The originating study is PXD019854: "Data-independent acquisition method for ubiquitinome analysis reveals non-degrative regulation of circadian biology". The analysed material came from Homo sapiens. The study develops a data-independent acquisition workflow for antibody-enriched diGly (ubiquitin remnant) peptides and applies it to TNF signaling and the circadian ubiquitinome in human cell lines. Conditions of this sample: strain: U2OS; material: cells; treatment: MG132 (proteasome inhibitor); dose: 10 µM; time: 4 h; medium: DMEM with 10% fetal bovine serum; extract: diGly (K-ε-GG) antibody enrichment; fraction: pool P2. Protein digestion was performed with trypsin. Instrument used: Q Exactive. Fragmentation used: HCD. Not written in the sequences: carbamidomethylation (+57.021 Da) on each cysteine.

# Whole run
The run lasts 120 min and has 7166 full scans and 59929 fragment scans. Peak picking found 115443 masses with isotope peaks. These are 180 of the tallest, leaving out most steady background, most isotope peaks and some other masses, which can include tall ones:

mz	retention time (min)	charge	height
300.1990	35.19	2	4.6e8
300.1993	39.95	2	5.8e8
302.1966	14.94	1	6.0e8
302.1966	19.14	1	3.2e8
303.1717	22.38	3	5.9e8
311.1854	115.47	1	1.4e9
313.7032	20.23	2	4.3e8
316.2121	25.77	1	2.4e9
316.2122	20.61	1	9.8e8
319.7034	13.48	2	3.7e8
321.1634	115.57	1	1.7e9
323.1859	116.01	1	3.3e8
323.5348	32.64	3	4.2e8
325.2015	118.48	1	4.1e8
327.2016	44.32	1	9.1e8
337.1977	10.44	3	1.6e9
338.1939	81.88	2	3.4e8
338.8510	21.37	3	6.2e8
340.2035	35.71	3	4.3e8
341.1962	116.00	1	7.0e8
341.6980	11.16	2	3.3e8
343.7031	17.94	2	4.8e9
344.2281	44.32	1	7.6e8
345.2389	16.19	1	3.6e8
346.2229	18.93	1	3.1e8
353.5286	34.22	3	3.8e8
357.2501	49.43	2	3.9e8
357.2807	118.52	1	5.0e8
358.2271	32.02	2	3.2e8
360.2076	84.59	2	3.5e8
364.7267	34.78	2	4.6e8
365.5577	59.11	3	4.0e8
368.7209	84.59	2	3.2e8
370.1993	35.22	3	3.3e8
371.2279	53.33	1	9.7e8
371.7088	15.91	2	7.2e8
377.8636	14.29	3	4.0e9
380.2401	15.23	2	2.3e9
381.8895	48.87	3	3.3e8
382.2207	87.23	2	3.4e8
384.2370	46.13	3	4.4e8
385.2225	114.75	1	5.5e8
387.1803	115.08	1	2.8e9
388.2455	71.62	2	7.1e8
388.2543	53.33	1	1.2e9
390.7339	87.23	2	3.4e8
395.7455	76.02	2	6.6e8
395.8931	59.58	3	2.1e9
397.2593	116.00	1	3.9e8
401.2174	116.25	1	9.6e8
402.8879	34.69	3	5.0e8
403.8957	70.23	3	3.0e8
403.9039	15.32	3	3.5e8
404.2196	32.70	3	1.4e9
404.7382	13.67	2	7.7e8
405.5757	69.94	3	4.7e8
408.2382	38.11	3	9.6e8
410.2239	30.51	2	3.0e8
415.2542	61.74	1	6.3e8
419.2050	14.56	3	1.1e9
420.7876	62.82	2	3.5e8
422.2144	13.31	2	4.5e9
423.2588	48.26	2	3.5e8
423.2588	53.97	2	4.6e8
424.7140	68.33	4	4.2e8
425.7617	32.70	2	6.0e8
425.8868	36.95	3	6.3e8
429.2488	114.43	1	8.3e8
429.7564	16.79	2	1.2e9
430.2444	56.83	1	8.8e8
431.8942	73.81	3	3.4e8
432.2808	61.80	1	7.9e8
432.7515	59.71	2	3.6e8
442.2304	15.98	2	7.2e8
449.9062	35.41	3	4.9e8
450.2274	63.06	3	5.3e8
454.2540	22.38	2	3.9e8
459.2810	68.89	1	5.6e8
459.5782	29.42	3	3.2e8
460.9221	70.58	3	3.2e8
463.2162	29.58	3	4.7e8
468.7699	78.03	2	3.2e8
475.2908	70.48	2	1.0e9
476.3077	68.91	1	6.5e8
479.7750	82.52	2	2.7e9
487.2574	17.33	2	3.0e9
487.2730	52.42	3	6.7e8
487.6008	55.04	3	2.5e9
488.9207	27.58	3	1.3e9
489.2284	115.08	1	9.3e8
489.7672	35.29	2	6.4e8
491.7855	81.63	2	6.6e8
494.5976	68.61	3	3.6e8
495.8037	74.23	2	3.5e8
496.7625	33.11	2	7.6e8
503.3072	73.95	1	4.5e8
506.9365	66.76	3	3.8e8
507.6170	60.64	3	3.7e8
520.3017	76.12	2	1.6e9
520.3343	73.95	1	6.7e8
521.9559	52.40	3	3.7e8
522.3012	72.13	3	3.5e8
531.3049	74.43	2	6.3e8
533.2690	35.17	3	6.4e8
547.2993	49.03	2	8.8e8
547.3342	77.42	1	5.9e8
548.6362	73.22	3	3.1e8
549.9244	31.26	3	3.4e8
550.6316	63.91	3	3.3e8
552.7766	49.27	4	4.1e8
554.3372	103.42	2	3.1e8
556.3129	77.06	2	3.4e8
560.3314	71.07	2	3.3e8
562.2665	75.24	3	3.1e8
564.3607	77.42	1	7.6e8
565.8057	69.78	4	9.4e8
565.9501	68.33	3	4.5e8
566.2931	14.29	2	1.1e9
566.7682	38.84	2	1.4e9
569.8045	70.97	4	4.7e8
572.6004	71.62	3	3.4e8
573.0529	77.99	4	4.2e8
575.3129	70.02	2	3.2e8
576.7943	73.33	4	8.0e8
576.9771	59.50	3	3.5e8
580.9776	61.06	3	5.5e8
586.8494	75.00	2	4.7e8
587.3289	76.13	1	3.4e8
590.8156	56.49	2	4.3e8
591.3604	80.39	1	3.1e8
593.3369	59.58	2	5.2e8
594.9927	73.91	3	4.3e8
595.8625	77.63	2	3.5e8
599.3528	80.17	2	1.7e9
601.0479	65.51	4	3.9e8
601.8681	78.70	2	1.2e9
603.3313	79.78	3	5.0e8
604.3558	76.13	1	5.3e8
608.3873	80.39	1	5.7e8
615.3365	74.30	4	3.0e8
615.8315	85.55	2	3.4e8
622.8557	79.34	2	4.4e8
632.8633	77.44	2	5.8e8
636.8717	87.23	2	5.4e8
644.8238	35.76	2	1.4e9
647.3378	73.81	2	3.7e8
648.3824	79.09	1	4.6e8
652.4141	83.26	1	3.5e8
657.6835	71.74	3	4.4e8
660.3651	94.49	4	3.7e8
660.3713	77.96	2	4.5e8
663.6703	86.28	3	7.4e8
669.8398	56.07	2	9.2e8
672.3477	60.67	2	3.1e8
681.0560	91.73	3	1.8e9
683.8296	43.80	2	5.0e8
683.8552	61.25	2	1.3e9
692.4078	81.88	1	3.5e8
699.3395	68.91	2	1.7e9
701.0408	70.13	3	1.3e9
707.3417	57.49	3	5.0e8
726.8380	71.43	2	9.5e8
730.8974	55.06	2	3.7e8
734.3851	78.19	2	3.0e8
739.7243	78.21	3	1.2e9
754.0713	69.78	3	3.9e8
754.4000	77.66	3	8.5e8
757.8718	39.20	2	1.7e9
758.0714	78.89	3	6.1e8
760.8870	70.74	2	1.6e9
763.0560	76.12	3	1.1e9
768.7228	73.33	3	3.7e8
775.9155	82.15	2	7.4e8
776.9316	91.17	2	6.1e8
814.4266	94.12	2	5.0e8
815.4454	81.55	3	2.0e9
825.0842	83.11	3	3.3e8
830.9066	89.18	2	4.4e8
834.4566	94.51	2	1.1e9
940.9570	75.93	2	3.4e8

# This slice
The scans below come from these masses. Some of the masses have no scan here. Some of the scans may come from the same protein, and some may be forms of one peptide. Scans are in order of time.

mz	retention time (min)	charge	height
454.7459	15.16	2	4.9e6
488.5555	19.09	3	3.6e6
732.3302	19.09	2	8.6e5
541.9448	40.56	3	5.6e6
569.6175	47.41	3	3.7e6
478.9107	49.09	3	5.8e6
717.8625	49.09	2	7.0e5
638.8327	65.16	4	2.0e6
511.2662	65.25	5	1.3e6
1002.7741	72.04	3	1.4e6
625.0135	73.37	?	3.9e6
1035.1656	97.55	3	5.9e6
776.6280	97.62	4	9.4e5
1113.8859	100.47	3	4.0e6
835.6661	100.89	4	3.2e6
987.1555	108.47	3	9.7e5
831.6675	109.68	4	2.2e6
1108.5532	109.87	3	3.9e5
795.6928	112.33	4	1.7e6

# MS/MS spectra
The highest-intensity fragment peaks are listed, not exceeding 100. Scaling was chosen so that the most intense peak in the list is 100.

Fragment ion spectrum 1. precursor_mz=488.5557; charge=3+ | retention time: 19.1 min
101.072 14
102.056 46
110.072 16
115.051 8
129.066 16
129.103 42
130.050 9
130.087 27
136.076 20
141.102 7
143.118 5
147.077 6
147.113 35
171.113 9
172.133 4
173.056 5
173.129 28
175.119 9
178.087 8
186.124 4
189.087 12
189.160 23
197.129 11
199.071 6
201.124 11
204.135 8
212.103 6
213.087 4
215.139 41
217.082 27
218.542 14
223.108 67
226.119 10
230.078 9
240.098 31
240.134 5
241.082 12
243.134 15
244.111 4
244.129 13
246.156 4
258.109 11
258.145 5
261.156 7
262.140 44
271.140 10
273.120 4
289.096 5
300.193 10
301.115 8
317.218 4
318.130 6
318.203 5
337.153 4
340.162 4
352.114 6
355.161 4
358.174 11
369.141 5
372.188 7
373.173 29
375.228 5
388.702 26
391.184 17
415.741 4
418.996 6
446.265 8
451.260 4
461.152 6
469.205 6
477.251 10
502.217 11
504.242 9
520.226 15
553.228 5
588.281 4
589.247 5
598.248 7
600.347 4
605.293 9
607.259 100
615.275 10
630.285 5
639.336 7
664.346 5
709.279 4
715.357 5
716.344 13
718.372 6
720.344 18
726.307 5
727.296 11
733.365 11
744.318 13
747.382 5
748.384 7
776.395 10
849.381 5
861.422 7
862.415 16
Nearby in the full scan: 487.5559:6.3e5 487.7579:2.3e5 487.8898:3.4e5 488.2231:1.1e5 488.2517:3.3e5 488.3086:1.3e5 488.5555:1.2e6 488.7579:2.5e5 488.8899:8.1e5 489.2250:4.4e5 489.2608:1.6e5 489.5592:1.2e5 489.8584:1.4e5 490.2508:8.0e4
Interpreted peaks: immonium Q = 101.072 | immonium E = 102.056 | y1-H2O = 129.103 | y1-NH3 = 130.087 | y1 = 147.113 | b3^2 = 244.111 | y2-H2O = 244.129 | y2 = 262.140 | b2-H2O = 340.162 | b2 = 358.174 | y3-H2O = 373.173 | y3 = 391.184 | int. SEED = 461.152 | b3-H2O = 469.205 | y4-H2O = 502.217 | y4 = 520.226 | y5-H2O = 589.247 | b4-NH3 = 598.248 | y5 = 607.259 | b4 = 615.275 | y6 = 720.344 | b5-H2O = 726.307 | b5-NH3 = 727.296 | b5 = 744.318 | y7 = 849.381
Best hit: DK[+114.0429]EQELSEEDK
Match confidence: near certain, 99%
Source protein: 26S proteasome non-ATPase regulatory subunit 2 (PSMD2, Q13200)

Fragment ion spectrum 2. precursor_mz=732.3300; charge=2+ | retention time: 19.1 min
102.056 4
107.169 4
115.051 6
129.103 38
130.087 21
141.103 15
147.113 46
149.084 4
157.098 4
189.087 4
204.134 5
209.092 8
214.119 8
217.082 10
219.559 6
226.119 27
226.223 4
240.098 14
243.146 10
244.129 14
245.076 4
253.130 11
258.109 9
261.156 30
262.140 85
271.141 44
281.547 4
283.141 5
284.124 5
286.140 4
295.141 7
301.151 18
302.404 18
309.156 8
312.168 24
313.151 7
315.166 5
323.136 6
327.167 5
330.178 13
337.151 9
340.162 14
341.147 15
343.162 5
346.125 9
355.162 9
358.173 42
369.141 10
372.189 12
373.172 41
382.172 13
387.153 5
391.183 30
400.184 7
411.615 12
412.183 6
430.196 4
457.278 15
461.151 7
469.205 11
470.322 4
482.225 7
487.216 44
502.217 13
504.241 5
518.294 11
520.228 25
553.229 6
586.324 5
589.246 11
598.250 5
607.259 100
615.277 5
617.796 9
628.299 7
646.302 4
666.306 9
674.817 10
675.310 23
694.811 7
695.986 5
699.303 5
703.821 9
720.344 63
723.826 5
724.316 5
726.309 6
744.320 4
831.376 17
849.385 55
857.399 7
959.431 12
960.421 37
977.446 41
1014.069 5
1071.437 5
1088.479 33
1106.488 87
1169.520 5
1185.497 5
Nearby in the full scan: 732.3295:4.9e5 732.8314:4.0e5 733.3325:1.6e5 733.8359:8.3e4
The same neutral mass as scan 1, in a different charge state and at about the same time. Recurring here: scan 1's b5, y1, y2, y3, y4, y5, y6 and y7.
Interpreted peaks: immonium E = 102.056 | y1-H2O = 129.103 | y1-NH3 = 130.087 | y1 = 147.113 | int. SE-CO = 189.087 | int. SE = 217.082 | int. EQ-H2O = 240.098 | y2-H2O = 244.129 | int. ED = 245.076 | int. EQ = 258.109 | y2 = 262.140 | a2 = 330.178 | b2-H2O = 340.162 | b2-NH3 = 341.147 | int. SEE = 346.125 | b2 = 358.173 | int. EQE-H2O = 369.141 | int. K[+114.0429]E = 372.189 | y3-H2O = 373.172 | int. EQE = 387.153 | y3 = 391.183 | int. SEED = 461.151 | b3-H2O = 469.205 | b3 = 487.216 | y4-H2O = 502.217 | y4 = 520.228 | y5-H2O = 589.246 | b4-NH3 = 598.250 | y5 = 607.259 | b4 = 615.277 | y10-NH3^2 = 666.306 | y10^2 = 674.817 | y6 = 720.344 | b5-H2O = 726.309 | b5 = 744.320 | y7-H2O = 831.376 | y7 = 849.385 | b6 = 857.399 | y8-H2O = 959.431 | y8-NH3 = 960.421 | y8 = 977.446 | y9-H2O = 1088.479 | y9 = 1106.488 | b9-NH3 = 1185.497
Best hit: DK[+114.0429]EQELSEEDK
Match confidence: near certain, 99%
Source protein: 26S proteasome non-ATPase regulatory subunit 2 (PSMD2, Q13200)

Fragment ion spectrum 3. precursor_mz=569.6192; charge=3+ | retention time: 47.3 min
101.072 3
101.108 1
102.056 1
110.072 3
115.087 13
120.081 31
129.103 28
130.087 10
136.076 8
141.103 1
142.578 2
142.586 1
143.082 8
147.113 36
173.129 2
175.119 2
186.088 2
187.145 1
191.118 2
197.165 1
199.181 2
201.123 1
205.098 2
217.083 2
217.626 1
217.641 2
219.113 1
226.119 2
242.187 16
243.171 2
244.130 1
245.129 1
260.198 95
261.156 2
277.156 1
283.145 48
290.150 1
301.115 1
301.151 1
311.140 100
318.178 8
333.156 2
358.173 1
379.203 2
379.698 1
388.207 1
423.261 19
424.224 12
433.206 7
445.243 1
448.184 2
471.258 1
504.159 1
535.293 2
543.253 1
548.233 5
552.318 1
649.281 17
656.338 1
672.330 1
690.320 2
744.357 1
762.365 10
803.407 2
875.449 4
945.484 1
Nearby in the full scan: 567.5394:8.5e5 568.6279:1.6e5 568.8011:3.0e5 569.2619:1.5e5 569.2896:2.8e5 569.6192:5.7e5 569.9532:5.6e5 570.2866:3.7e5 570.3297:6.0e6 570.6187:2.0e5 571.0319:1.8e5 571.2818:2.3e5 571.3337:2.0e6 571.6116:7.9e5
Interpreted peaks: immonium Q = 101.072 | immonium K = 101.108 | a2 = 115.087 | immonium F = 120.081 | y1-H2O = 129.103 | y1-NH3 = 130.087 | b2 = 143.082 | y1 = 147.113 | y2-NH3 = 244.130 | y2 = 261.156 | b3 = 290.150 | int. GQD = 301.115 | y3-NH3 = 301.151 | y3 = 318.178 | int. FGQ = 333.156 | y4 = 433.206 | int. FGQD = 448.184 | int. DK[+114.0429]L = 471.258 | int. GQDK[+114.0429] = 543.253 | y5 = 548.233 | y6 = 649.281 | y11-NH3^2 = 672.330 | y7-H2O = 744.357 | y7 = 762.365 | y8 = 875.449 | b8 = 945.484
Best hit: AAFGQDK[+114.0429]LLTDDGNK
Match confidence: near certain, 99%
Source protein: 26S proteasome non-ATPase regulatory subunit 2 (PSMD2, Q13200)

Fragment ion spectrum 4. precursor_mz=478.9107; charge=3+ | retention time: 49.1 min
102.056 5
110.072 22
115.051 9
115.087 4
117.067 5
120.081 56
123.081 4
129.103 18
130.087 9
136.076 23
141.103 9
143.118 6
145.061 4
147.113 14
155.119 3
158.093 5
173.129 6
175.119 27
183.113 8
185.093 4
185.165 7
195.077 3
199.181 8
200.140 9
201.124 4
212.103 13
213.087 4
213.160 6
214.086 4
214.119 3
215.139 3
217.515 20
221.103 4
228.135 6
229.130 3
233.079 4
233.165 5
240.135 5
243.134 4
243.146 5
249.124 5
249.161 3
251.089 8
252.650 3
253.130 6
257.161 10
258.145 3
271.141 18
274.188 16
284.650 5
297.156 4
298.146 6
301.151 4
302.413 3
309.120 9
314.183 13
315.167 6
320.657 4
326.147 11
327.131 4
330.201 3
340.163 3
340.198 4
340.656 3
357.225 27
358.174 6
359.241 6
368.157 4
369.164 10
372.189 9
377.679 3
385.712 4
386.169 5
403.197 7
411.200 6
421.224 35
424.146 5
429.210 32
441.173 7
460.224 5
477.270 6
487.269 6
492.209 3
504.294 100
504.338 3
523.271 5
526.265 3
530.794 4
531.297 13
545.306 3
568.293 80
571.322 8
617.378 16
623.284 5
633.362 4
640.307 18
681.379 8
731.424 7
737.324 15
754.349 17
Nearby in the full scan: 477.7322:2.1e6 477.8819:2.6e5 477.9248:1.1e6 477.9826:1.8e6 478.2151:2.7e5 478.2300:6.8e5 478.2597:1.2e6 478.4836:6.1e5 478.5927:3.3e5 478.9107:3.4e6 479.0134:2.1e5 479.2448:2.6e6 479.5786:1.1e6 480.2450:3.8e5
Interpreted peaks: immonium F = 120.081 | y1-NH3 = 158.093 | y1 = 175.119 | y4-CH4SO^2 = 252.650 | y2-NH3 = 257.161 | y2 = 274.188 | y4^2 = 284.650 | b2-NH3 = 297.156 | b2 = 314.183 | b5^2 = 320.657 | int. PNN = 326.147 | int. DPN = 327.131 | y3-CH4SO = 357.225 | b6-NH3^2 = 369.164 | b6^2 = 377.679 | b3-H2O = 411.200 | y3 = 421.224 | b3 = 429.210 | int. DPNN = 441.173 | y4-CH4SO = 504.294 | b4 = 526.265 | y4 = 568.293 | y5-CH4SO = 617.378 | b5-NH3 = 623.284 | b5 = 640.307 | y5 = 681.379 | y6-CH4SO = 731.424 | b6-NH3 = 737.324 | b6 = 754.349
Best hit: AK[+114.0429]DPNNLFM[+15.9949]VR
Match confidence: near certain, 99%
Source protein: 26S proteasome non-ATPase regulatory subunit 2 (PSMD2, Q13200)

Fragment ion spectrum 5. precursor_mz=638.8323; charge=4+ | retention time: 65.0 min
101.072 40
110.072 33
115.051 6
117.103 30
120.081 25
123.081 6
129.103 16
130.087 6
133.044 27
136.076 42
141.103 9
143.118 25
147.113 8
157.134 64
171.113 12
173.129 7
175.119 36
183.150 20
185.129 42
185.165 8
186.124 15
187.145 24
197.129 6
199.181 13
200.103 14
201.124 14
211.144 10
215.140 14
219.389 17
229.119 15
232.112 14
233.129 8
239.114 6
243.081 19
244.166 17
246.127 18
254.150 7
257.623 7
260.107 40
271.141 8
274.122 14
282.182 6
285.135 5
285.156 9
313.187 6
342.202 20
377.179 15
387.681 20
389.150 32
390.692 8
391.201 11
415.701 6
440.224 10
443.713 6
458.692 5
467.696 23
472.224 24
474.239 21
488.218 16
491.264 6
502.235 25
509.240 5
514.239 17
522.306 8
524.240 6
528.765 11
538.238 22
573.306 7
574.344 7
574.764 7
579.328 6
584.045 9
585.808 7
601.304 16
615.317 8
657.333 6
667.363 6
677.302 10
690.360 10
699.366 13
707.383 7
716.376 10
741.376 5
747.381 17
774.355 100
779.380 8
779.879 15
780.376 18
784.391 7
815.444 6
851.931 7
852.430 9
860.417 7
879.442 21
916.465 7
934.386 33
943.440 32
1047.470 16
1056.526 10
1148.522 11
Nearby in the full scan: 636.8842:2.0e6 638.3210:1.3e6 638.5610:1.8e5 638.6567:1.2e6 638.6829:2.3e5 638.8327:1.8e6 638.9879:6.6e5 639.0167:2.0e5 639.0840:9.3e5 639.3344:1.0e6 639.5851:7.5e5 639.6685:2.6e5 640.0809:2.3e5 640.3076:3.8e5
Interpreted peaks: immonium Q = 101.072 | immonium H = 110.072 | immonium C(cam) = 133.044 | immonium Y = 136.076 | a2 = 157.134 | y1 = 175.119 | b2 = 185.129 | y4^2 = 257.623 | b3 = 313.187 | y3 = 377.179 | y6^2 = 387.681 | y7-H2O^2 = 458.692 | y7^2 = 467.696 | int. TLCP = 472.224 | y4 = 514.239 | y8^2 = 524.240 | y9^2 = 574.764 | y5 = 677.302 | y19^3 = 747.381 | y6 = 774.355 | y15^2 = 916.465 | y7 = 934.386 | y8 = 1047.470 | y9 = 1148.522
Best hit: LAQGLTHLGK[+114.0429]GTLTLCPYHSDR
Match confidence: near certain, 99%
Source protein: 26S proteasome non-ATPase regulatory subunit 2 (PSMD2, Q13200)

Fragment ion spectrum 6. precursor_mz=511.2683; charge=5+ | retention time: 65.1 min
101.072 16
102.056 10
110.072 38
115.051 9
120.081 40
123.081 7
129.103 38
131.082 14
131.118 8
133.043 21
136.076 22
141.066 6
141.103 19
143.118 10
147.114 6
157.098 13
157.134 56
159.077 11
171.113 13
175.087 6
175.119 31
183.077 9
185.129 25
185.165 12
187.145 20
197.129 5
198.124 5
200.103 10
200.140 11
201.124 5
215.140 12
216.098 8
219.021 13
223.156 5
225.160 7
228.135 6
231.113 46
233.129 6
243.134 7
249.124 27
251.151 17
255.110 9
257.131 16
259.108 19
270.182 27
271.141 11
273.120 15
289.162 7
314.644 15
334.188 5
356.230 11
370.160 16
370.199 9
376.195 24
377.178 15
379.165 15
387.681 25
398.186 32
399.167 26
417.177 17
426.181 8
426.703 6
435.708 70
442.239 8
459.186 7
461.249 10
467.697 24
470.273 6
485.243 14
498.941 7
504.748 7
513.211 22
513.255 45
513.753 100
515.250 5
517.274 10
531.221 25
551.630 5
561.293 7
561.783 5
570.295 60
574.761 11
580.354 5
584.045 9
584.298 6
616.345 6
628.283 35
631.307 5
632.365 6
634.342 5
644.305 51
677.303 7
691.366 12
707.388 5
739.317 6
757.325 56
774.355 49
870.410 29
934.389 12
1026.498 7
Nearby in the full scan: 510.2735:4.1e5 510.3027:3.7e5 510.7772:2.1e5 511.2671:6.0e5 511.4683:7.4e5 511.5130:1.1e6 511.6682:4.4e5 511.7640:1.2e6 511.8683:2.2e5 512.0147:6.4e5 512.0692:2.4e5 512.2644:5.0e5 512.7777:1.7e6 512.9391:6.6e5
Same neutral mass as scan 5, in a different charge state and at about the same time. The peaks in common include scan 5's y1, y3, y5, y6, y6^2, y7, y7^2 and y9^2.
Interpreted peaks: immonium Q = 101.072 | immonium H = 110.072 | immonium C(cam) = 133.043 | immonium Y = 136.076 | a2 = 157.134 | y1 = 175.119 | b2 = 185.129 | y2-NH3 = 273.120 | y3 = 377.178 | y6-NH3^2 = 379.165 | y6^2 = 387.681 | int. PYH = 398.186 | y7-NH3^2 = 459.186 | y7^2 = 467.697 | int. LGK[+114.0429]G = 470.273 | y9^2 = 574.761 | y10^2 = 631.307 | y5 = 677.303 | y6-NH3 = 757.325 | y6 = 774.355 | y7 = 934.389
Best hit: LAQGLTHLGK[+114.0429]GTLTLCPYHSDR
Match confidence: very likely, 90%
Source protein: 26S proteasome non-ATPase regulatory subunit 2 (PSMD2, Q13200)

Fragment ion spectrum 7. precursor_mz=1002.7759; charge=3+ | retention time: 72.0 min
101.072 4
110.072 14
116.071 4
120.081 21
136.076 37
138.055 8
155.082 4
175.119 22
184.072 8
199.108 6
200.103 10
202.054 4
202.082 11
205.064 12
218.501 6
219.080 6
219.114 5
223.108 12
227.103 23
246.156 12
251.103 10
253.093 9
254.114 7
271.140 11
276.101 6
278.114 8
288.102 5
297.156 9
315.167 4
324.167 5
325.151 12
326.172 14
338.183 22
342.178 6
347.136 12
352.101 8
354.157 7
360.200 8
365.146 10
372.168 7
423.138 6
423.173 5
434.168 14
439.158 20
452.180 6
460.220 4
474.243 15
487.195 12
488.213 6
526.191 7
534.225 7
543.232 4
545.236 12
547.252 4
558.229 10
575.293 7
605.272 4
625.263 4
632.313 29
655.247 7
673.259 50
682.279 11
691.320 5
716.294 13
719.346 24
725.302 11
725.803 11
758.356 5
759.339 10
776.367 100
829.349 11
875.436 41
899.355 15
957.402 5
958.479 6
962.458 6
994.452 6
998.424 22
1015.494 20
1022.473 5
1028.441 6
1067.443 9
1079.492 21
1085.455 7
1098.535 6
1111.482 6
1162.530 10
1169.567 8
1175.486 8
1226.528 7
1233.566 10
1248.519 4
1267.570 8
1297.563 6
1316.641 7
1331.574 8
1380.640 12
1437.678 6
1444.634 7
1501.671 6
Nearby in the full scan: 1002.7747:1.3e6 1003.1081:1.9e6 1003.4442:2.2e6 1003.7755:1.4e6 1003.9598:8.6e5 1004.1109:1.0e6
Interpreted peaks: immonium H = 110.072 | immonium F = 120.081 | immonium Y = 136.076 | y1 = 175.119 | int. NS-H2O = 184.072 | int. PE-CO = 199.108 | int. NS = 202.082 | int. M[+15.9949]G = 205.064 | int. AM[+15.9949] = 219.080 | int. FA = 219.114 | int. SY-CO = 223.108 | int. PE = 227.103 | y2 = 246.156 | int. SY = 251.103 | int. HD = 253.093 | int. AM[+15.9949]G = 276.101 | int. YN = 278.114 | int. NSI-H2O = 297.156 | int. NSI = 315.167 | int. PEV = 326.172 | int. SYN-H2O = 347.136 | int. M[+15.9949]GM[+15.9949] = 352.101 | b3-H2O = 354.157 | y3 = 360.200 | int. SYN = 365.146 | b3 = 372.168 | int. AM[+15.9949]GM[+15.9949] = 423.138 | int. FAM[+15.9949]G = 423.173 | int. HDAD = 439.158 | int. SYNS = 452.180 | y4 = 474.243 | b4 = 487.195 | b10-H2O^2 = 534.225 | b10^2 = 543.232 | b5 = 558.229 | y5 = 575.293 | y6 = 632.313 | b6-H2O = 655.247 | b6 = 673.259 | b13-H2O^2 = 716.294 | y7 = 719.346 | b13^2 = 725.302 | b13^2 iso1 = 725.803 | y8-H2O = 758.356 | y8-NH3 = 759.339 | y8 = 776.367 | y9 = 875.436 | b8 = 899.355 | b9 = 998.424 | y11-CH4SO = 1015.494 | y10 = 1022.473 | b10-H2O = 1067.443 | y11 = 1079.492 | b10 = 1085.455 | y12-CH4SO = 1162.530 | y12 = 1226.528 | y13-CH4SO = 1233.566 | b11 = 1248.519 | y13 = 1297.563 | y14-CH4SO = 1380.640 | y14 = 1444.634
Best hit: FSHDADPEVSYNSIFAM[+15.9949]GM[+15.9949]VGSGTNNAR
Match confidence: near certain, 99%
Source protein: 26S proteasome non-ATPase regulatory subunit 2 (PSMD2, Q13200)

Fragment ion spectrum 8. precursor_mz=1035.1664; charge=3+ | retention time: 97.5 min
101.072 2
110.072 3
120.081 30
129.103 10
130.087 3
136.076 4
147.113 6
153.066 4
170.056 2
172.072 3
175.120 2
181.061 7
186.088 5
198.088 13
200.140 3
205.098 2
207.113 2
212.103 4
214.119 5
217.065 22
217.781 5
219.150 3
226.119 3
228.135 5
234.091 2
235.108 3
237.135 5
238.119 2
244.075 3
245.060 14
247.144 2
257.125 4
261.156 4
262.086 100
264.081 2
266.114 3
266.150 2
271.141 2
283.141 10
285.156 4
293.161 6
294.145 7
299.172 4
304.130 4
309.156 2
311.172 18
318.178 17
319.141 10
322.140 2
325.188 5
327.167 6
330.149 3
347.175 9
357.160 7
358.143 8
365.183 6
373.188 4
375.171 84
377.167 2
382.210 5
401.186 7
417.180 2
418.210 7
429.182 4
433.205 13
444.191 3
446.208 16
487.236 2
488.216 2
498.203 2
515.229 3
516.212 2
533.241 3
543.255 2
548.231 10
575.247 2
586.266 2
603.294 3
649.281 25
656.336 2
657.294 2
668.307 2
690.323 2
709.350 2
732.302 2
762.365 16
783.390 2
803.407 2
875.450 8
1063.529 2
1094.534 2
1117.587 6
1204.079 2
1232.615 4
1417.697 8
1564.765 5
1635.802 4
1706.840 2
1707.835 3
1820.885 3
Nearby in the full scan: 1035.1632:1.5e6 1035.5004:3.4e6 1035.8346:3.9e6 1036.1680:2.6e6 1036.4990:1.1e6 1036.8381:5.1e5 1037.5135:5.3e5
Relative to scan 3, the neutral mass is about 1396.64 Da heavier. The peaks in common include that scan's y1, y2, y3, y4, y5, y6, y7 and y8.
Interpreted peaks: immonium Q = 101.072 | immonium F = 120.081 | y1-H2O = 129.103 | y1-NH3 = 130.087 | y1 = 147.113 | int. NG = 172.072 | int. NA = 186.088 | b2-CH4SO = 198.088 | int. NL-CO = 200.140 | int. GF = 205.098 | int. SF-CO = 207.113 | int. VN = 214.119 | int. FV-CO = 219.150 | int. NL = 228.135 | a2 = 234.091 | int. SF = 235.108 | b2-H2O = 244.075 | b2-NH3 = 245.060 | int. FV = 247.144 | int. NAA = 257.125 | y2 = 261.156 | b2 = 262.086 | int. VNG = 271.141 | int. VNA = 285.156 | int. NLA = 299.172 | int. SSF-H2O = 304.130 | b3-CH4SO = 311.172 | y3 = 318.178 | int. NGF = 319.141 | int. SSF = 322.140 | a3 = 347.175 | b3-H2O = 357.160 | b3-NH3 = 358.143 | b3 = 375.171 | b4-CH4SO = 382.210 | a4 = 418.210 | b4-NH3 = 429.182 | y4 = 433.205 | b4 = 446.208 | b5-H2O = 515.229 | b5-NH3 = 516.212 | b5 = 533.241 | int. GQDK[+114.0429] = 543.255 | y5 = 548.231 | y6 = 649.281 | y12^2 = 709.350 | y7 = 762.365 | y8 = 875.450 | y9 = 1117.587 | y10 = 1232.615 | y12 = 1417.697 | y13 = 1564.765 | y14 = 1635.802 | y15 = 1706.840 | y15 iso1 = 1707.835 | y16 = 1820.885
Best hit: M[+15.9949]NLASSFVNGFVNAAFGQDK[+114.0429]LLTDDGNK
Match confidence: near certain, 98%
Source protein: 26S proteasome non-ATPase regulatory subunit 2 (PSMD2, Q13200)

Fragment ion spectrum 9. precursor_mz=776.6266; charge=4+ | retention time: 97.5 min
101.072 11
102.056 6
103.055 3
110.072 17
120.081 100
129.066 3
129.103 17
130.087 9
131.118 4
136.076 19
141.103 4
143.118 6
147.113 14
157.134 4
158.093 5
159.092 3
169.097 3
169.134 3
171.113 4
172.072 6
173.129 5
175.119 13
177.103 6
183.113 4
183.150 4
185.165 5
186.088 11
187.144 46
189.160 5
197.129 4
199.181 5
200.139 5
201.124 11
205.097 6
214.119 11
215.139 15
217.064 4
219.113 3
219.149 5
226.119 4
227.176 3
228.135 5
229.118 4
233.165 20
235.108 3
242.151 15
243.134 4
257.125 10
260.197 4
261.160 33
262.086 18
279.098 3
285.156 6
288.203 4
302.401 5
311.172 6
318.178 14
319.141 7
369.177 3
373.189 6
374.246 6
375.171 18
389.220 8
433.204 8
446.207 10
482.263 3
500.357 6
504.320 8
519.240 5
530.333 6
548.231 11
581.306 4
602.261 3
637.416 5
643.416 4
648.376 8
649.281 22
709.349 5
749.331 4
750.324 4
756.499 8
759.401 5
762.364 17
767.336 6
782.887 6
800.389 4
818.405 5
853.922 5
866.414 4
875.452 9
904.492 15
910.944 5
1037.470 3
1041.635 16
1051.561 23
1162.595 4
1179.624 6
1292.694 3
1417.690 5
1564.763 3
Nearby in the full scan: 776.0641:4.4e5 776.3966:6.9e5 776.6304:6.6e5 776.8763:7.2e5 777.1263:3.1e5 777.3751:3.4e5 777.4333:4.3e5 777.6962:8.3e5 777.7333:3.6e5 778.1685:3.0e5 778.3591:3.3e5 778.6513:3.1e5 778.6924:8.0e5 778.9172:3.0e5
Same neutral mass as scan 8, in a different charge state and at about the same time. Shared peaks include that scan's y4, y5, y6, y7, y8, y12, y12^2 and y13.
Interpreted peaks: immonium Q = 101.072 | immonium F = 120.081 | y1-H2O = 129.103 | y1-NH3 = 130.087 | y1 = 147.113 | int. NAA = 257.125 | y2 = 261.160 | b2 = 262.086 | int. VNA = 285.156 | b3-CH4SO = 311.172 | y3 = 318.178 | int. NGF = 319.141 | b3 = 375.171 | y4 = 433.204 | b4 = 446.207 | y5 = 548.231 | b6-H2O = 602.261 | y6 = 649.281 | y12^2 = 709.349 | b7-H2O = 749.331 | y7 = 762.364 | b7 = 767.336 | y13^2 = 782.887 | y14^2 = 818.405 | y15^2 = 853.922 | b8 = 866.414 | y8 = 875.452 | y16^2 = 910.944 | b10 = 1037.470 | y12 = 1417.690 | y13 = 1564.763
Best hit: M[+15.9949]NLASSFVNGFVNAAFGQDK[+114.0429]LLTDDGNK
Match confidence: near certain, 99%
Source protein: 26S proteasome non-ATPase regulatory subunit 2 (PSMD2, Q13200)

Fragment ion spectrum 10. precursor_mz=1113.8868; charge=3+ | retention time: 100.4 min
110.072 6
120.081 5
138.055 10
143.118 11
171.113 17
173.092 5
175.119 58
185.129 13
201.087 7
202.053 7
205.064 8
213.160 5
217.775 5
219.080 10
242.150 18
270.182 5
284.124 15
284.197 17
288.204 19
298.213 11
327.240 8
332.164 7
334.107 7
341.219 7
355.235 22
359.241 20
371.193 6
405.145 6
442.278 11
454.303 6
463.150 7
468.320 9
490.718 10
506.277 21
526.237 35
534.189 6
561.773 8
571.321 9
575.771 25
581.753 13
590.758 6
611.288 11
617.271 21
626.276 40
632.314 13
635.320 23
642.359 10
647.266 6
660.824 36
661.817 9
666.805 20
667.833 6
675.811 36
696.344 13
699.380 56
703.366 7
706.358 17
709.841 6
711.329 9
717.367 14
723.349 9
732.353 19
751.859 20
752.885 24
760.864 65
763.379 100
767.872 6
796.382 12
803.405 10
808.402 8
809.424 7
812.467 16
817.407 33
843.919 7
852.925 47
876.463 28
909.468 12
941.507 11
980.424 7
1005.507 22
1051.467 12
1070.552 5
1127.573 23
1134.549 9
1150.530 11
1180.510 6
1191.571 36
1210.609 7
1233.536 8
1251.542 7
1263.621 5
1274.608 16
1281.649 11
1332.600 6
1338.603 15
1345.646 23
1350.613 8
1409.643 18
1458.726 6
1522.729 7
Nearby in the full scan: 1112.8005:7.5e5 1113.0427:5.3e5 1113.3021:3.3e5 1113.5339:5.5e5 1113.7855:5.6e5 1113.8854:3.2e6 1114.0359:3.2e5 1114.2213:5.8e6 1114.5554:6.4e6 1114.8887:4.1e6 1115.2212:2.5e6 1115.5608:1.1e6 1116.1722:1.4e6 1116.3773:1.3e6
Interpreted peaks: immonium H = 110.072 | a2 = 173.092 | y1 = 175.119 | b2 = 201.087 | int. GIA = 242.150 | int. VAV = 270.182 | int. PAD = 284.124 | int. AVL = 284.197 | y2 = 288.204 | int. IAL = 298.213 | int. ADM[+15.9949] = 334.107 | int. AVLG = 341.219 | int. LGIA = 355.235 | y3 = 359.241 | int. EIGA = 371.193 | y10^2 = 575.771 | b12-H2O^2 = 581.753 | b12^2 = 590.758 | b13-H2O^2 = 617.271 | b13^2 = 626.276 | b14-H2O^2 = 666.805 | b14^2 = 675.811 | b15-H2O^2 = 723.349 | b15^2 = 732.353 | b16-H2O^2 = 751.859 | b16^2 = 760.864 | b17-H2O^2 = 808.402 | b17^2 = 817.407 | b18-H2O^2 = 843.919 | b18^2 = 852.925 | b19^2 = 909.468 | b12 = 1180.510 | b13-H2O = 1233.536 | b13 = 1251.542 | b14-H2O = 1332.600 | y12 = 1338.603 | b14 = 1350.613 | y13 = 1409.643 | y14 = 1522.729
Best hit: EAPADM[+15.9949]GAHQGVAVLGIALIAMGEEIGAEM[+31.9898]ALR
Match confidence: long shot, 25%
Next best: EAPADM[+15.9949]GAHQGVAVLGIALIAM[+31.9898]GEEIGAEMALR (long shot, 10%); other (likely, 65%)
Positional isomers that this scan does not fully resolve.
Source protein: 26S proteasome non-ATPase regulatory subunit 2 (PSMD2, Q13200), if the peptide is right

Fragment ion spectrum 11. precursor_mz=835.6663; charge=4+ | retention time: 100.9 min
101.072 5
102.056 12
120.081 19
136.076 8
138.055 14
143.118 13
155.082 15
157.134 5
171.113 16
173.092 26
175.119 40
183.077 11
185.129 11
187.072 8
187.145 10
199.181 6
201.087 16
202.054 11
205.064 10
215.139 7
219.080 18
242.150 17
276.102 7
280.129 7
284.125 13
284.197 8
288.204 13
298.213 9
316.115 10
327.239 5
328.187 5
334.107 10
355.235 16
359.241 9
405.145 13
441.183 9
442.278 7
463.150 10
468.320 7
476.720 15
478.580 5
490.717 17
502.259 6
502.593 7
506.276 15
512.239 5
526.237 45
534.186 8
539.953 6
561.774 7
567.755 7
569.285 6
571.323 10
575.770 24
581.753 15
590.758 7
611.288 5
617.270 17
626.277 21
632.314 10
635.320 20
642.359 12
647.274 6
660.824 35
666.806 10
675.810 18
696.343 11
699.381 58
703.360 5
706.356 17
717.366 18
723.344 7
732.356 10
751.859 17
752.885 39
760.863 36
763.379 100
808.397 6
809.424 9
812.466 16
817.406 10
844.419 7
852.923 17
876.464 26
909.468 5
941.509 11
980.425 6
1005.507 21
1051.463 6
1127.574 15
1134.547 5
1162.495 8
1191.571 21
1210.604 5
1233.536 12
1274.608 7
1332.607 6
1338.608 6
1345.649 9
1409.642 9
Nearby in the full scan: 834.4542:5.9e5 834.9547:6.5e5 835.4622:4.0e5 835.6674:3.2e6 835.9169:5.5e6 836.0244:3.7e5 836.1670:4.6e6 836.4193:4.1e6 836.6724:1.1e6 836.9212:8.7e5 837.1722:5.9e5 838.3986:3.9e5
Interpreted peaks: immonium Q = 101.072 | a1 = 102.056 | a2 = 173.092 | y1 = 175.119 | b2-H2O = 183.077 | b2 = 201.087 | int. GIA = 242.150 | int. M[+15.9949]GA = 276.102 | b3-H2O = 280.129 | int. PAD = 284.125 | int. AVL = 284.197 | y2 = 288.204 | int. IAL = 298.213 | int. GEE = 316.115 | int. ADM[+15.9949] = 334.107 | int. LGIA = 355.235 | y3 = 359.241 | y10^2 = 575.770 | b12-H2O^2 = 581.753 | b12^2 = 590.758 | b13-H2O^2 = 617.270 | b13^2 = 626.277 | b14-H2O^2 = 666.806 | b14^2 = 675.810 | b15-H2O^2 = 723.344 | b15^2 = 732.356 | b16-H2O^2 = 751.859 | b16^2 = 760.863 | b17-H2O^2 = 808.397 | b17^2 = 817.406 | b18-NH3^2 = 844.419 | b18^2 = 852.923 | b19^2 = 909.468 | b12-H2O = 1162.495 | b13-H2O = 1233.536 | b14-H2O = 1332.607 | y12 = 1338.608 | y13 = 1409.642
Best hit: EAPADM[+15.9949]GAHQGVAVLGIALIAMGEEIGAEM[+31.9898]ALR
Match confidence: long shot, 25%
Next best: EAPADM[+15.9949]GAHQGVAVLGIALIAM[+31.9898]GEEIGAEMALR (long shot, 10%); other (likely, 65%)
Positional isomers that this scan does not fully resolve.
Source protein: 26S proteasome non-ATPase regulatory subunit 2 (PSMD2, Q13200), if the peptide is right

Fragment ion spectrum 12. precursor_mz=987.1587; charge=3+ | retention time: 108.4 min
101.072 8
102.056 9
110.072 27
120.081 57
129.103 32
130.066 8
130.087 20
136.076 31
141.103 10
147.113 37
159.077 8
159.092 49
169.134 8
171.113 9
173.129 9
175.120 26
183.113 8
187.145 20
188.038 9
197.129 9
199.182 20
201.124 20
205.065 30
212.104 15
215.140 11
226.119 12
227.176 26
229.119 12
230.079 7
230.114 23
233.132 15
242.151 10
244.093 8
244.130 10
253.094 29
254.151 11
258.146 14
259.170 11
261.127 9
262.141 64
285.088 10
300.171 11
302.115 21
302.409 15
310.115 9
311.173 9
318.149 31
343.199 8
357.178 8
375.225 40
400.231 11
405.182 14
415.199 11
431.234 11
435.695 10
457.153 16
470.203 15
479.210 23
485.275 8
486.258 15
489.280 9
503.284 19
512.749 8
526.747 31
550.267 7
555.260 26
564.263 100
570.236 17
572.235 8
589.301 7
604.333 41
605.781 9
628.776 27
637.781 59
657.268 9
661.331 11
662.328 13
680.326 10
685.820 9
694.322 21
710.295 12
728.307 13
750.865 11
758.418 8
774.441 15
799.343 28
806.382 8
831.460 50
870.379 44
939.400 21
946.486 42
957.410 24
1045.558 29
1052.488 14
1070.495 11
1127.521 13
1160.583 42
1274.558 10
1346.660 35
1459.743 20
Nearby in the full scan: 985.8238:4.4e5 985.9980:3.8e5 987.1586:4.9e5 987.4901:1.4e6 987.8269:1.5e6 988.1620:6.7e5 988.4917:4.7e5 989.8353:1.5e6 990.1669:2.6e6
Interpreted peaks: immonium Q = 101.072 | immonium H = 110.072 | y1-H2O = 129.103 | y1-NH3 = 130.087 | y1 = 147.113 | int. SA = 159.077 | immonium W = 159.092 | int. LG = 171.113 | int. LS-CO = 173.129 | int. LS-H2O = 183.113 | int. LT-CO = 187.145 | int. LT-H2O = 197.129 | int. IL-CO = 199.182 | int. LS = 201.124 | int. GM[+15.9949] = 205.065 | int. TQ-H2O = 212.104 | int. LT = 215.140 | int. IL = 227.176 | int. ID = 229.119 | int. DGG = 230.079 | int. TQ = 230.114 | int. M[+15.9949]L-CO = 233.132 | int. QI = 242.151 | y2-H2O = 244.130 | b2 = 253.094 | int. SLG = 258.146 | int. M[+15.9949]L = 261.127 | y2 = 262.141 | int. LW = 300.171 | int. WD = 302.115 | b3 = 310.115 | int. GM[+15.9949]L = 318.149 | int. LTQ = 343.199 | int. QID = 357.178 | y3 = 375.225 | int. GM[+15.9949]LS = 405.182 | int. LWD = 415.199 | int. LGM[+15.9949]I = 431.234 | b9^2 = 435.695 | b4 = 457.153 | b10-H2O^2 = 470.203 | b10^2 = 479.210 | y4-H2O = 485.275 | y4-NH3 = 486.258 | y4 = 503.284 | b11-H2O^2 = 526.747 | b12-H2O^2 = 555.260 | b12^2 = 564.263 | b5 = 570.236 | y5 = 604.333 | b13-H2O^2 = 628.776 | b13^2 = 637.781 | b6 = 657.268 | b14^2 = 694.322 | b7-H2O = 710.295 | b7 = 728.307 | b15^2 = 750.865 | y7 = 774.441 | b8 = 799.343 | b9-CH4SO = 806.382 | y8 = 831.460 | b9 = 870.379 | b10-H2O = 939.400 | y9 = 946.486 | b10 = 957.410 | y10 = 1045.558 | b11-H2O = 1052.488 | b11 = 1070.495 | b12 = 1127.521 | y11 = 1160.583 | b13 = 1274.558 | y12 = 1346.660 | y13 = 1459.743
Best hit: DHGM[+15.9949]LSAAASLGM[+15.9949]ILLWDVDGGLTQIDK
Match confidence: near certain, 99%
Source protein: 26S proteasome non-ATPase regulatory subunit 2 (PSMD2, Q13200)

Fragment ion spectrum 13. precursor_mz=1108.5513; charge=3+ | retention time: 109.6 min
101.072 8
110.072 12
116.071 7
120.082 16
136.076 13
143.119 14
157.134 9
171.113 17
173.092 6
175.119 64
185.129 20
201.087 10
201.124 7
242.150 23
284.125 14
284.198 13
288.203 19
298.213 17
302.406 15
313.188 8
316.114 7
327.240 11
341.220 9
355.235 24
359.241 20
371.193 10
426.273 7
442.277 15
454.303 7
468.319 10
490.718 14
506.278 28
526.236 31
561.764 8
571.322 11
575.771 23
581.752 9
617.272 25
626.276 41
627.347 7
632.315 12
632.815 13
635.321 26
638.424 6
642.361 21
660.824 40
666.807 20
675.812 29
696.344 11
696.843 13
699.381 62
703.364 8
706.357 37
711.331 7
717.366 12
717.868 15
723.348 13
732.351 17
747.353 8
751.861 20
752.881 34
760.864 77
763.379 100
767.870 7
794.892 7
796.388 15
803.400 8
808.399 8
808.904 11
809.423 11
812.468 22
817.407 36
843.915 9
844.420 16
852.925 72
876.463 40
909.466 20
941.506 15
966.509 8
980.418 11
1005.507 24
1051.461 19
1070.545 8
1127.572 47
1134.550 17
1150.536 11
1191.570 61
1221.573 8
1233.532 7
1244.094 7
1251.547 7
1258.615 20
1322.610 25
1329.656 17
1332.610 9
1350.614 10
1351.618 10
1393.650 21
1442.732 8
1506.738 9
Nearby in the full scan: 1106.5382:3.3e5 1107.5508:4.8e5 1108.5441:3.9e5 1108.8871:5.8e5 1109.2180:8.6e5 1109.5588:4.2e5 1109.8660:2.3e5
Interpreted peaks: immonium Q = 101.072 | immonium H = 110.072 | int. VA-CO = 143.119 | int. IA-CO = 157.134 | int. VA = 171.113 | a2 = 173.092 | y1 = 175.119 | int. IA = 185.129 | b2 = 201.087 | int. GIA = 242.150 | int. PAD = 284.125 | int. AVL = 284.198 | y2 = 288.203 | int. IAL = 298.213 | int. GEE = 316.114 | int. AVLG = 341.220 | int. LGIA = 355.235 | y3 = 359.241 | int. EIGA = 371.193 | y4-CH4SO = 442.277 | y4 = 506.278 | y5-CH4SO = 571.322 | b12-H2O^2 = 581.752 | b13-H2O^2 = 617.272 | b13^2 = 626.276 | y5 = 635.321 | y6-CH4SO = 642.361 | b14-H2O^2 = 666.807 | b14^2 = 675.812 | y7-CH4SO = 699.381 | y6 = 706.357 | b15-H2O^2 = 723.348 | b15^2 = 732.351 | b16-H2O^2 = 751.861 | b16^2 = 760.864 | y7 = 763.379 | b17-H2O^2 = 808.399 | b17-H2O^2 iso1 = 808.904 | y8-CH4SO = 812.468 | b17^2 = 817.407 | b18-H2O^2 = 843.915 | b18-NH3^2 = 844.420 | b18^2 = 852.925 | y8 = 876.463 | b19^2 = 909.466 | y9-CH4SO = 941.506 | y9 = 1005.507 | y10-CH4SO = 1070.545 | y11-CH4SO = 1127.572 | y10 = 1134.550 | y11 = 1191.570 | b13-H2O = 1233.532 | b13 = 1251.547 | y12-CH4SO = 1258.615 | y12 = 1322.610 | y13-CH4SO = 1329.656 | b14-H2O = 1332.610 | b14 = 1350.614 | b14 iso1 = 1351.618 | y13 = 1393.650 | y14-CH4SO = 1442.732 | y14 = 1506.738
Best hit: EAPADM[+15.9949]GAHQGVAVLGIALIAMGEEIGAEM[+15.9949]ALR
Match confidence: near certain, 99%
Source protein: 26S proteasome non-ATPase regulatory subunit 2 (PSMD2, Q13200)

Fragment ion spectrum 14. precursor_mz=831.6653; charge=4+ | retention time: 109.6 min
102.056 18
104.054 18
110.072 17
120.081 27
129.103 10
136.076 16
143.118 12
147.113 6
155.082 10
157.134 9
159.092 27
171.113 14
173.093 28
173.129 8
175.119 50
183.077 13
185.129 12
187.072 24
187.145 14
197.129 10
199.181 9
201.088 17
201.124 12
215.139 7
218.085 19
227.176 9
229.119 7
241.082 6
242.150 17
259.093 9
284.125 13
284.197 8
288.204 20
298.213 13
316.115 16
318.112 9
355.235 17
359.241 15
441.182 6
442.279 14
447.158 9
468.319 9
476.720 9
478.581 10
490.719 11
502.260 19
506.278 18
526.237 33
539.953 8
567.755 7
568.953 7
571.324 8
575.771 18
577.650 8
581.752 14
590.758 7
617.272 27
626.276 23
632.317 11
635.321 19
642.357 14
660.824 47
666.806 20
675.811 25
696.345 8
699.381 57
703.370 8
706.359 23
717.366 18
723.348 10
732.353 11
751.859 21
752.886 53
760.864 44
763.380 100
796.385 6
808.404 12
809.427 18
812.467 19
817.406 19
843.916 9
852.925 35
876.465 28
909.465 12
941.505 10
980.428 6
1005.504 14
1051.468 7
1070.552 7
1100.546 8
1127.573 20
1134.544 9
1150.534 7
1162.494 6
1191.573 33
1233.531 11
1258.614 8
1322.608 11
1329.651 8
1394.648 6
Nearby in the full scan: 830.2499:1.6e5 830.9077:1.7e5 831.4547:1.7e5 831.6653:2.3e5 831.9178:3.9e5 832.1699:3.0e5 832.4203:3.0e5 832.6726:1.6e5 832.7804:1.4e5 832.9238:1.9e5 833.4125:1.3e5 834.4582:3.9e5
The same neutral mass as scan 13, in a different charge state and at about the same time. The peaks in common include that scan's y5, y6, y7, y8, y9, y10, y11 and y12.
Interpreted peaks: a1 = 102.056 | immonium M = 104.054 | immonium H = 110.072 | int. VA-CO = 143.118 | int. IA-CO = 157.134 | int. VA = 171.113 | a2 = 173.093 | y1 = 175.119 | b2-H2O = 183.077 | int. IA = 185.129 | int. AD = 187.072 | int. LI-CO = 199.181 | b2 = 201.088 | int. LI = 227.176 | int. EE-H2O = 241.082 | int. GIA = 242.150 | int. EE = 259.093 | int. PAD = 284.125 | int. AVL = 284.197 | y2 = 288.204 | int. IAL = 298.213 | int. GEE = 316.115 | int. MGE = 318.112 | int. LGIA = 355.235 | y3 = 359.241 | y4-CH4SO = 442.279 | int. MGEE = 447.158 | y4 = 506.278 | y5-CH4SO = 571.324 | b12-H2O^2 = 581.752 | b12^2 = 590.758 | b13-H2O^2 = 617.272 | b13^2 = 626.276 | y5 = 635.321 | y6-CH4SO = 642.357 | b14-H2O^2 = 666.806 | b14^2 = 675.811 | y7-CH4SO = 699.381 | y6 = 706.359 | b15-H2O^2 = 723.348 | b15^2 = 732.353 | b16-H2O^2 = 751.859 | b16^2 = 760.864 | y7 = 763.380 | b17-H2O^2 = 808.404 | y8-CH4SO = 812.467 | b17^2 = 817.406 | b18-H2O^2 = 843.916 | b18^2 = 852.925 | y8 = 876.465 | b19^2 = 909.465 | y9-CH4SO = 941.505 | y9 = 1005.504 | y10-CH4SO = 1070.552 | y11-CH4SO = 1127.573 | y10 = 1134.544 | b12-H2O = 1162.494 | y11 = 1191.573 | b13-H2O = 1233.531 | y12-CH4SO = 1258.614 | y12 = 1322.608 | y13-CH4SO = 1329.651
Best hit: EAPADM[+15.9949]GAHQGVAVLGIALIAMGEEIGAEM[+15.9949]ALR
Match confidence: near certain, 99%
Source protein: 26S proteasome non-ATPase regulatory subunit 2 (PSMD2, Q13200)

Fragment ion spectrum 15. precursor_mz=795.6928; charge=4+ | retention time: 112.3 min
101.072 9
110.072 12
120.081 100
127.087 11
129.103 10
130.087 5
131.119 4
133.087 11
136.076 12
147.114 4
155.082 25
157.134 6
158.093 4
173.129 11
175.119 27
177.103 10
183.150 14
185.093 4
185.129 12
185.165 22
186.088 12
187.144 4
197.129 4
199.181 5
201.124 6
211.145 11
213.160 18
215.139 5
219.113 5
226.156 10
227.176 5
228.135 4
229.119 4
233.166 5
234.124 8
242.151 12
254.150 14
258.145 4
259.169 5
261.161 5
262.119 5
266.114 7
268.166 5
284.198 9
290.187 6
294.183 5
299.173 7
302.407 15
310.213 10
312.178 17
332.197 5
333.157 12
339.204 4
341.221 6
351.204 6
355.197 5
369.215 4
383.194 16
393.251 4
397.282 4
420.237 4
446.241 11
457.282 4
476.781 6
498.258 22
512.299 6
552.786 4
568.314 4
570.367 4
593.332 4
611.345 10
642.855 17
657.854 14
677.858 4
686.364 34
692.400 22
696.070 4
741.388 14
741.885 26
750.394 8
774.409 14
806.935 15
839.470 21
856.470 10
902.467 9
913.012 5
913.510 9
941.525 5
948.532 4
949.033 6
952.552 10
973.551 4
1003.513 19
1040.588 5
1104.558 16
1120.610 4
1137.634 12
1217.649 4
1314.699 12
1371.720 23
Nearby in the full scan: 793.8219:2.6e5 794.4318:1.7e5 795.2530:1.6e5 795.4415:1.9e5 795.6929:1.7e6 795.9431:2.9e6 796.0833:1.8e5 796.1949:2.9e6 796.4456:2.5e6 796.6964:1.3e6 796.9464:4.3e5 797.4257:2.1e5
Interpreted peaks: immonium Q = 101.072 | immonium H = 110.072 | immonium F = 120.081 | a2 = 127.087 | immonium Y = 136.076 | b2 = 155.082 | int. LA-CO = 157.134 | y1-NH3 = 158.093 | y1 = 175.119 | int. PL-CO = 183.150 | int. LA = 185.129 | int. LV-CO = 185.165 | int. AN = 186.088 | int. LT-CO = 187.144 | int. PV = 197.129 | int. VE-CO = 201.124 | int. PL = 211.145 | int. LV = 213.160 | int. LT = 215.139 | int. FA = 219.113 | a3 = 226.156 | int. VE = 229.119 | int. FL-CO = 233.166 | int. NF-CO = 234.124 | int. LQ = 242.151 | b3 = 254.150 | int. FL = 261.161 | int. NF = 262.119 | int. GPL = 268.166 | int. ALV = 284.198 | int. LAN = 299.173 | int. PLV = 310.213 | y2 = 312.178 | int. FLA = 332.197 | int. ANF = 333.157 | int. VLQ = 341.221 | a4 = 355.197 | int. GPLT = 369.215 | b4 = 383.194 | int. ALVL = 397.282 | int. FLAN = 446.241 | int. PLVF = 457.282 | y3 = 498.258 | y8^2 = 552.786 | int. PLVFL = 570.367 | b6 = 593.332 | y4 = 611.345 | y10^2 = 657.854 | y11-NH3^2 = 677.858 | y11^2 = 686.364 | b7 = 692.400 | y12-H2O^2 = 741.388 | y12-NH3^2 = 741.885 | y12^2 = 750.394 | y5 = 774.409 | y13^2 = 806.935 | b8 = 839.470 | y14^2 = 856.470 | y6 = 902.467 | y15^2 = 913.012 | y15^2 iso1 = 913.510 | y16^2 = 948.532 | y16^2 iso1 = 949.033 | b9 = 952.552 | y7 = 1003.513 | y8 = 1104.558 | b11-NH3 = 1120.610 | b11 = 1137.634 | y9 = 1217.649 | y10 = 1314.699 | y11 = 1371.720
Best hit: GPVEPLVFLANFALVLQGPLTTQYLWHR
Match confidence: near certain, 99%
Source protein: Proton-coupled folate transporter (SLC46A1, Q96NT5)

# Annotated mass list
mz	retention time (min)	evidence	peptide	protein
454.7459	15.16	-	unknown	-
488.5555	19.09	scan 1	DK[+114.0429]EQELSEEDK	PSMD2
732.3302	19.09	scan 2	DK[+114.0429]EQELSEEDK	PSMD2
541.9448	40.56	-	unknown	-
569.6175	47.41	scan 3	AAFGQDK[+114.0429]LLTDDGNK	PSMD2
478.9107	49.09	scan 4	AK[+114.0429]DPNNLFM[+15.9949]VR	PSMD2
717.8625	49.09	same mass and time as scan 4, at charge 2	AK[+114.0429]DPNNLFM[+15.9949]VR	PSMD2
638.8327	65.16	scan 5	LAQGLTHLGK[+114.0429]GTLTLCPYHSDR	PSMD2
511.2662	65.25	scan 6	LAQGLTHLGK[+114.0429]GTLTLCPYHSDR	PSMD2
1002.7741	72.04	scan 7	FSHDADPEVSYNSIFAM[+15.9949]GM[+15.9949]VGSGTNNAR	PSMD2
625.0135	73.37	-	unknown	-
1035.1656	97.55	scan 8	M[+15.9949]NLASSFVNGFVNAAFGQDK[+114.0429]LLTDDGNK	PSMD2
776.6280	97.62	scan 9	M[+15.9949]NLASSFVNGFVNAAFGQDK[+114.0429]LLTDDGNK	PSMD2
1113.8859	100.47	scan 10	EAPADM[+15.9949]GAHQGVAVLGIALIAMGEEIGAEM[+31.9898]ALR (only a guess)	PSMD2, if the peptide is right
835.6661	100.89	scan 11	EAPADM[+15.9949]GAHQGVAVLGIALIAMGEEIGAEM[+31.9898]ALR (only a guess)	PSMD2, if the peptide is right
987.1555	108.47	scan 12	DHGM[+15.9949]LSAAASLGM[+15.9949]ILLWDVDGGLTQIDK	PSMD2
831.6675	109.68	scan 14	EAPADM[+15.9949]GAHQGVAVLGIALIAMGEEIGAEM[+15.9949]ALR	PSMD2
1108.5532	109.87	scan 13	EAPADM[+15.9949]GAHQGVAVLGIALIAMGEEIGAEM[+15.9949]ALR	PSMD2
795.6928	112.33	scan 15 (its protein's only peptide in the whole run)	GPVEPLVFLANFALVLQGPLTTQYLWHR	SLC46A1 (rests on one peptide)

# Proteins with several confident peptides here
- Scans 1, 2, 3, 4, 5, 6, 7, 8, 9, 12, 13 and 14: 8 peptides of 26S proteasome non-ATPase regulatory subunit 2 (PSMD2, Q13200). These scans cover residues 40-50, 370-397, 404-431, 641-673, 713-740 and 753-785 of its 908 residues. Scans 10 and 11 may belong here too.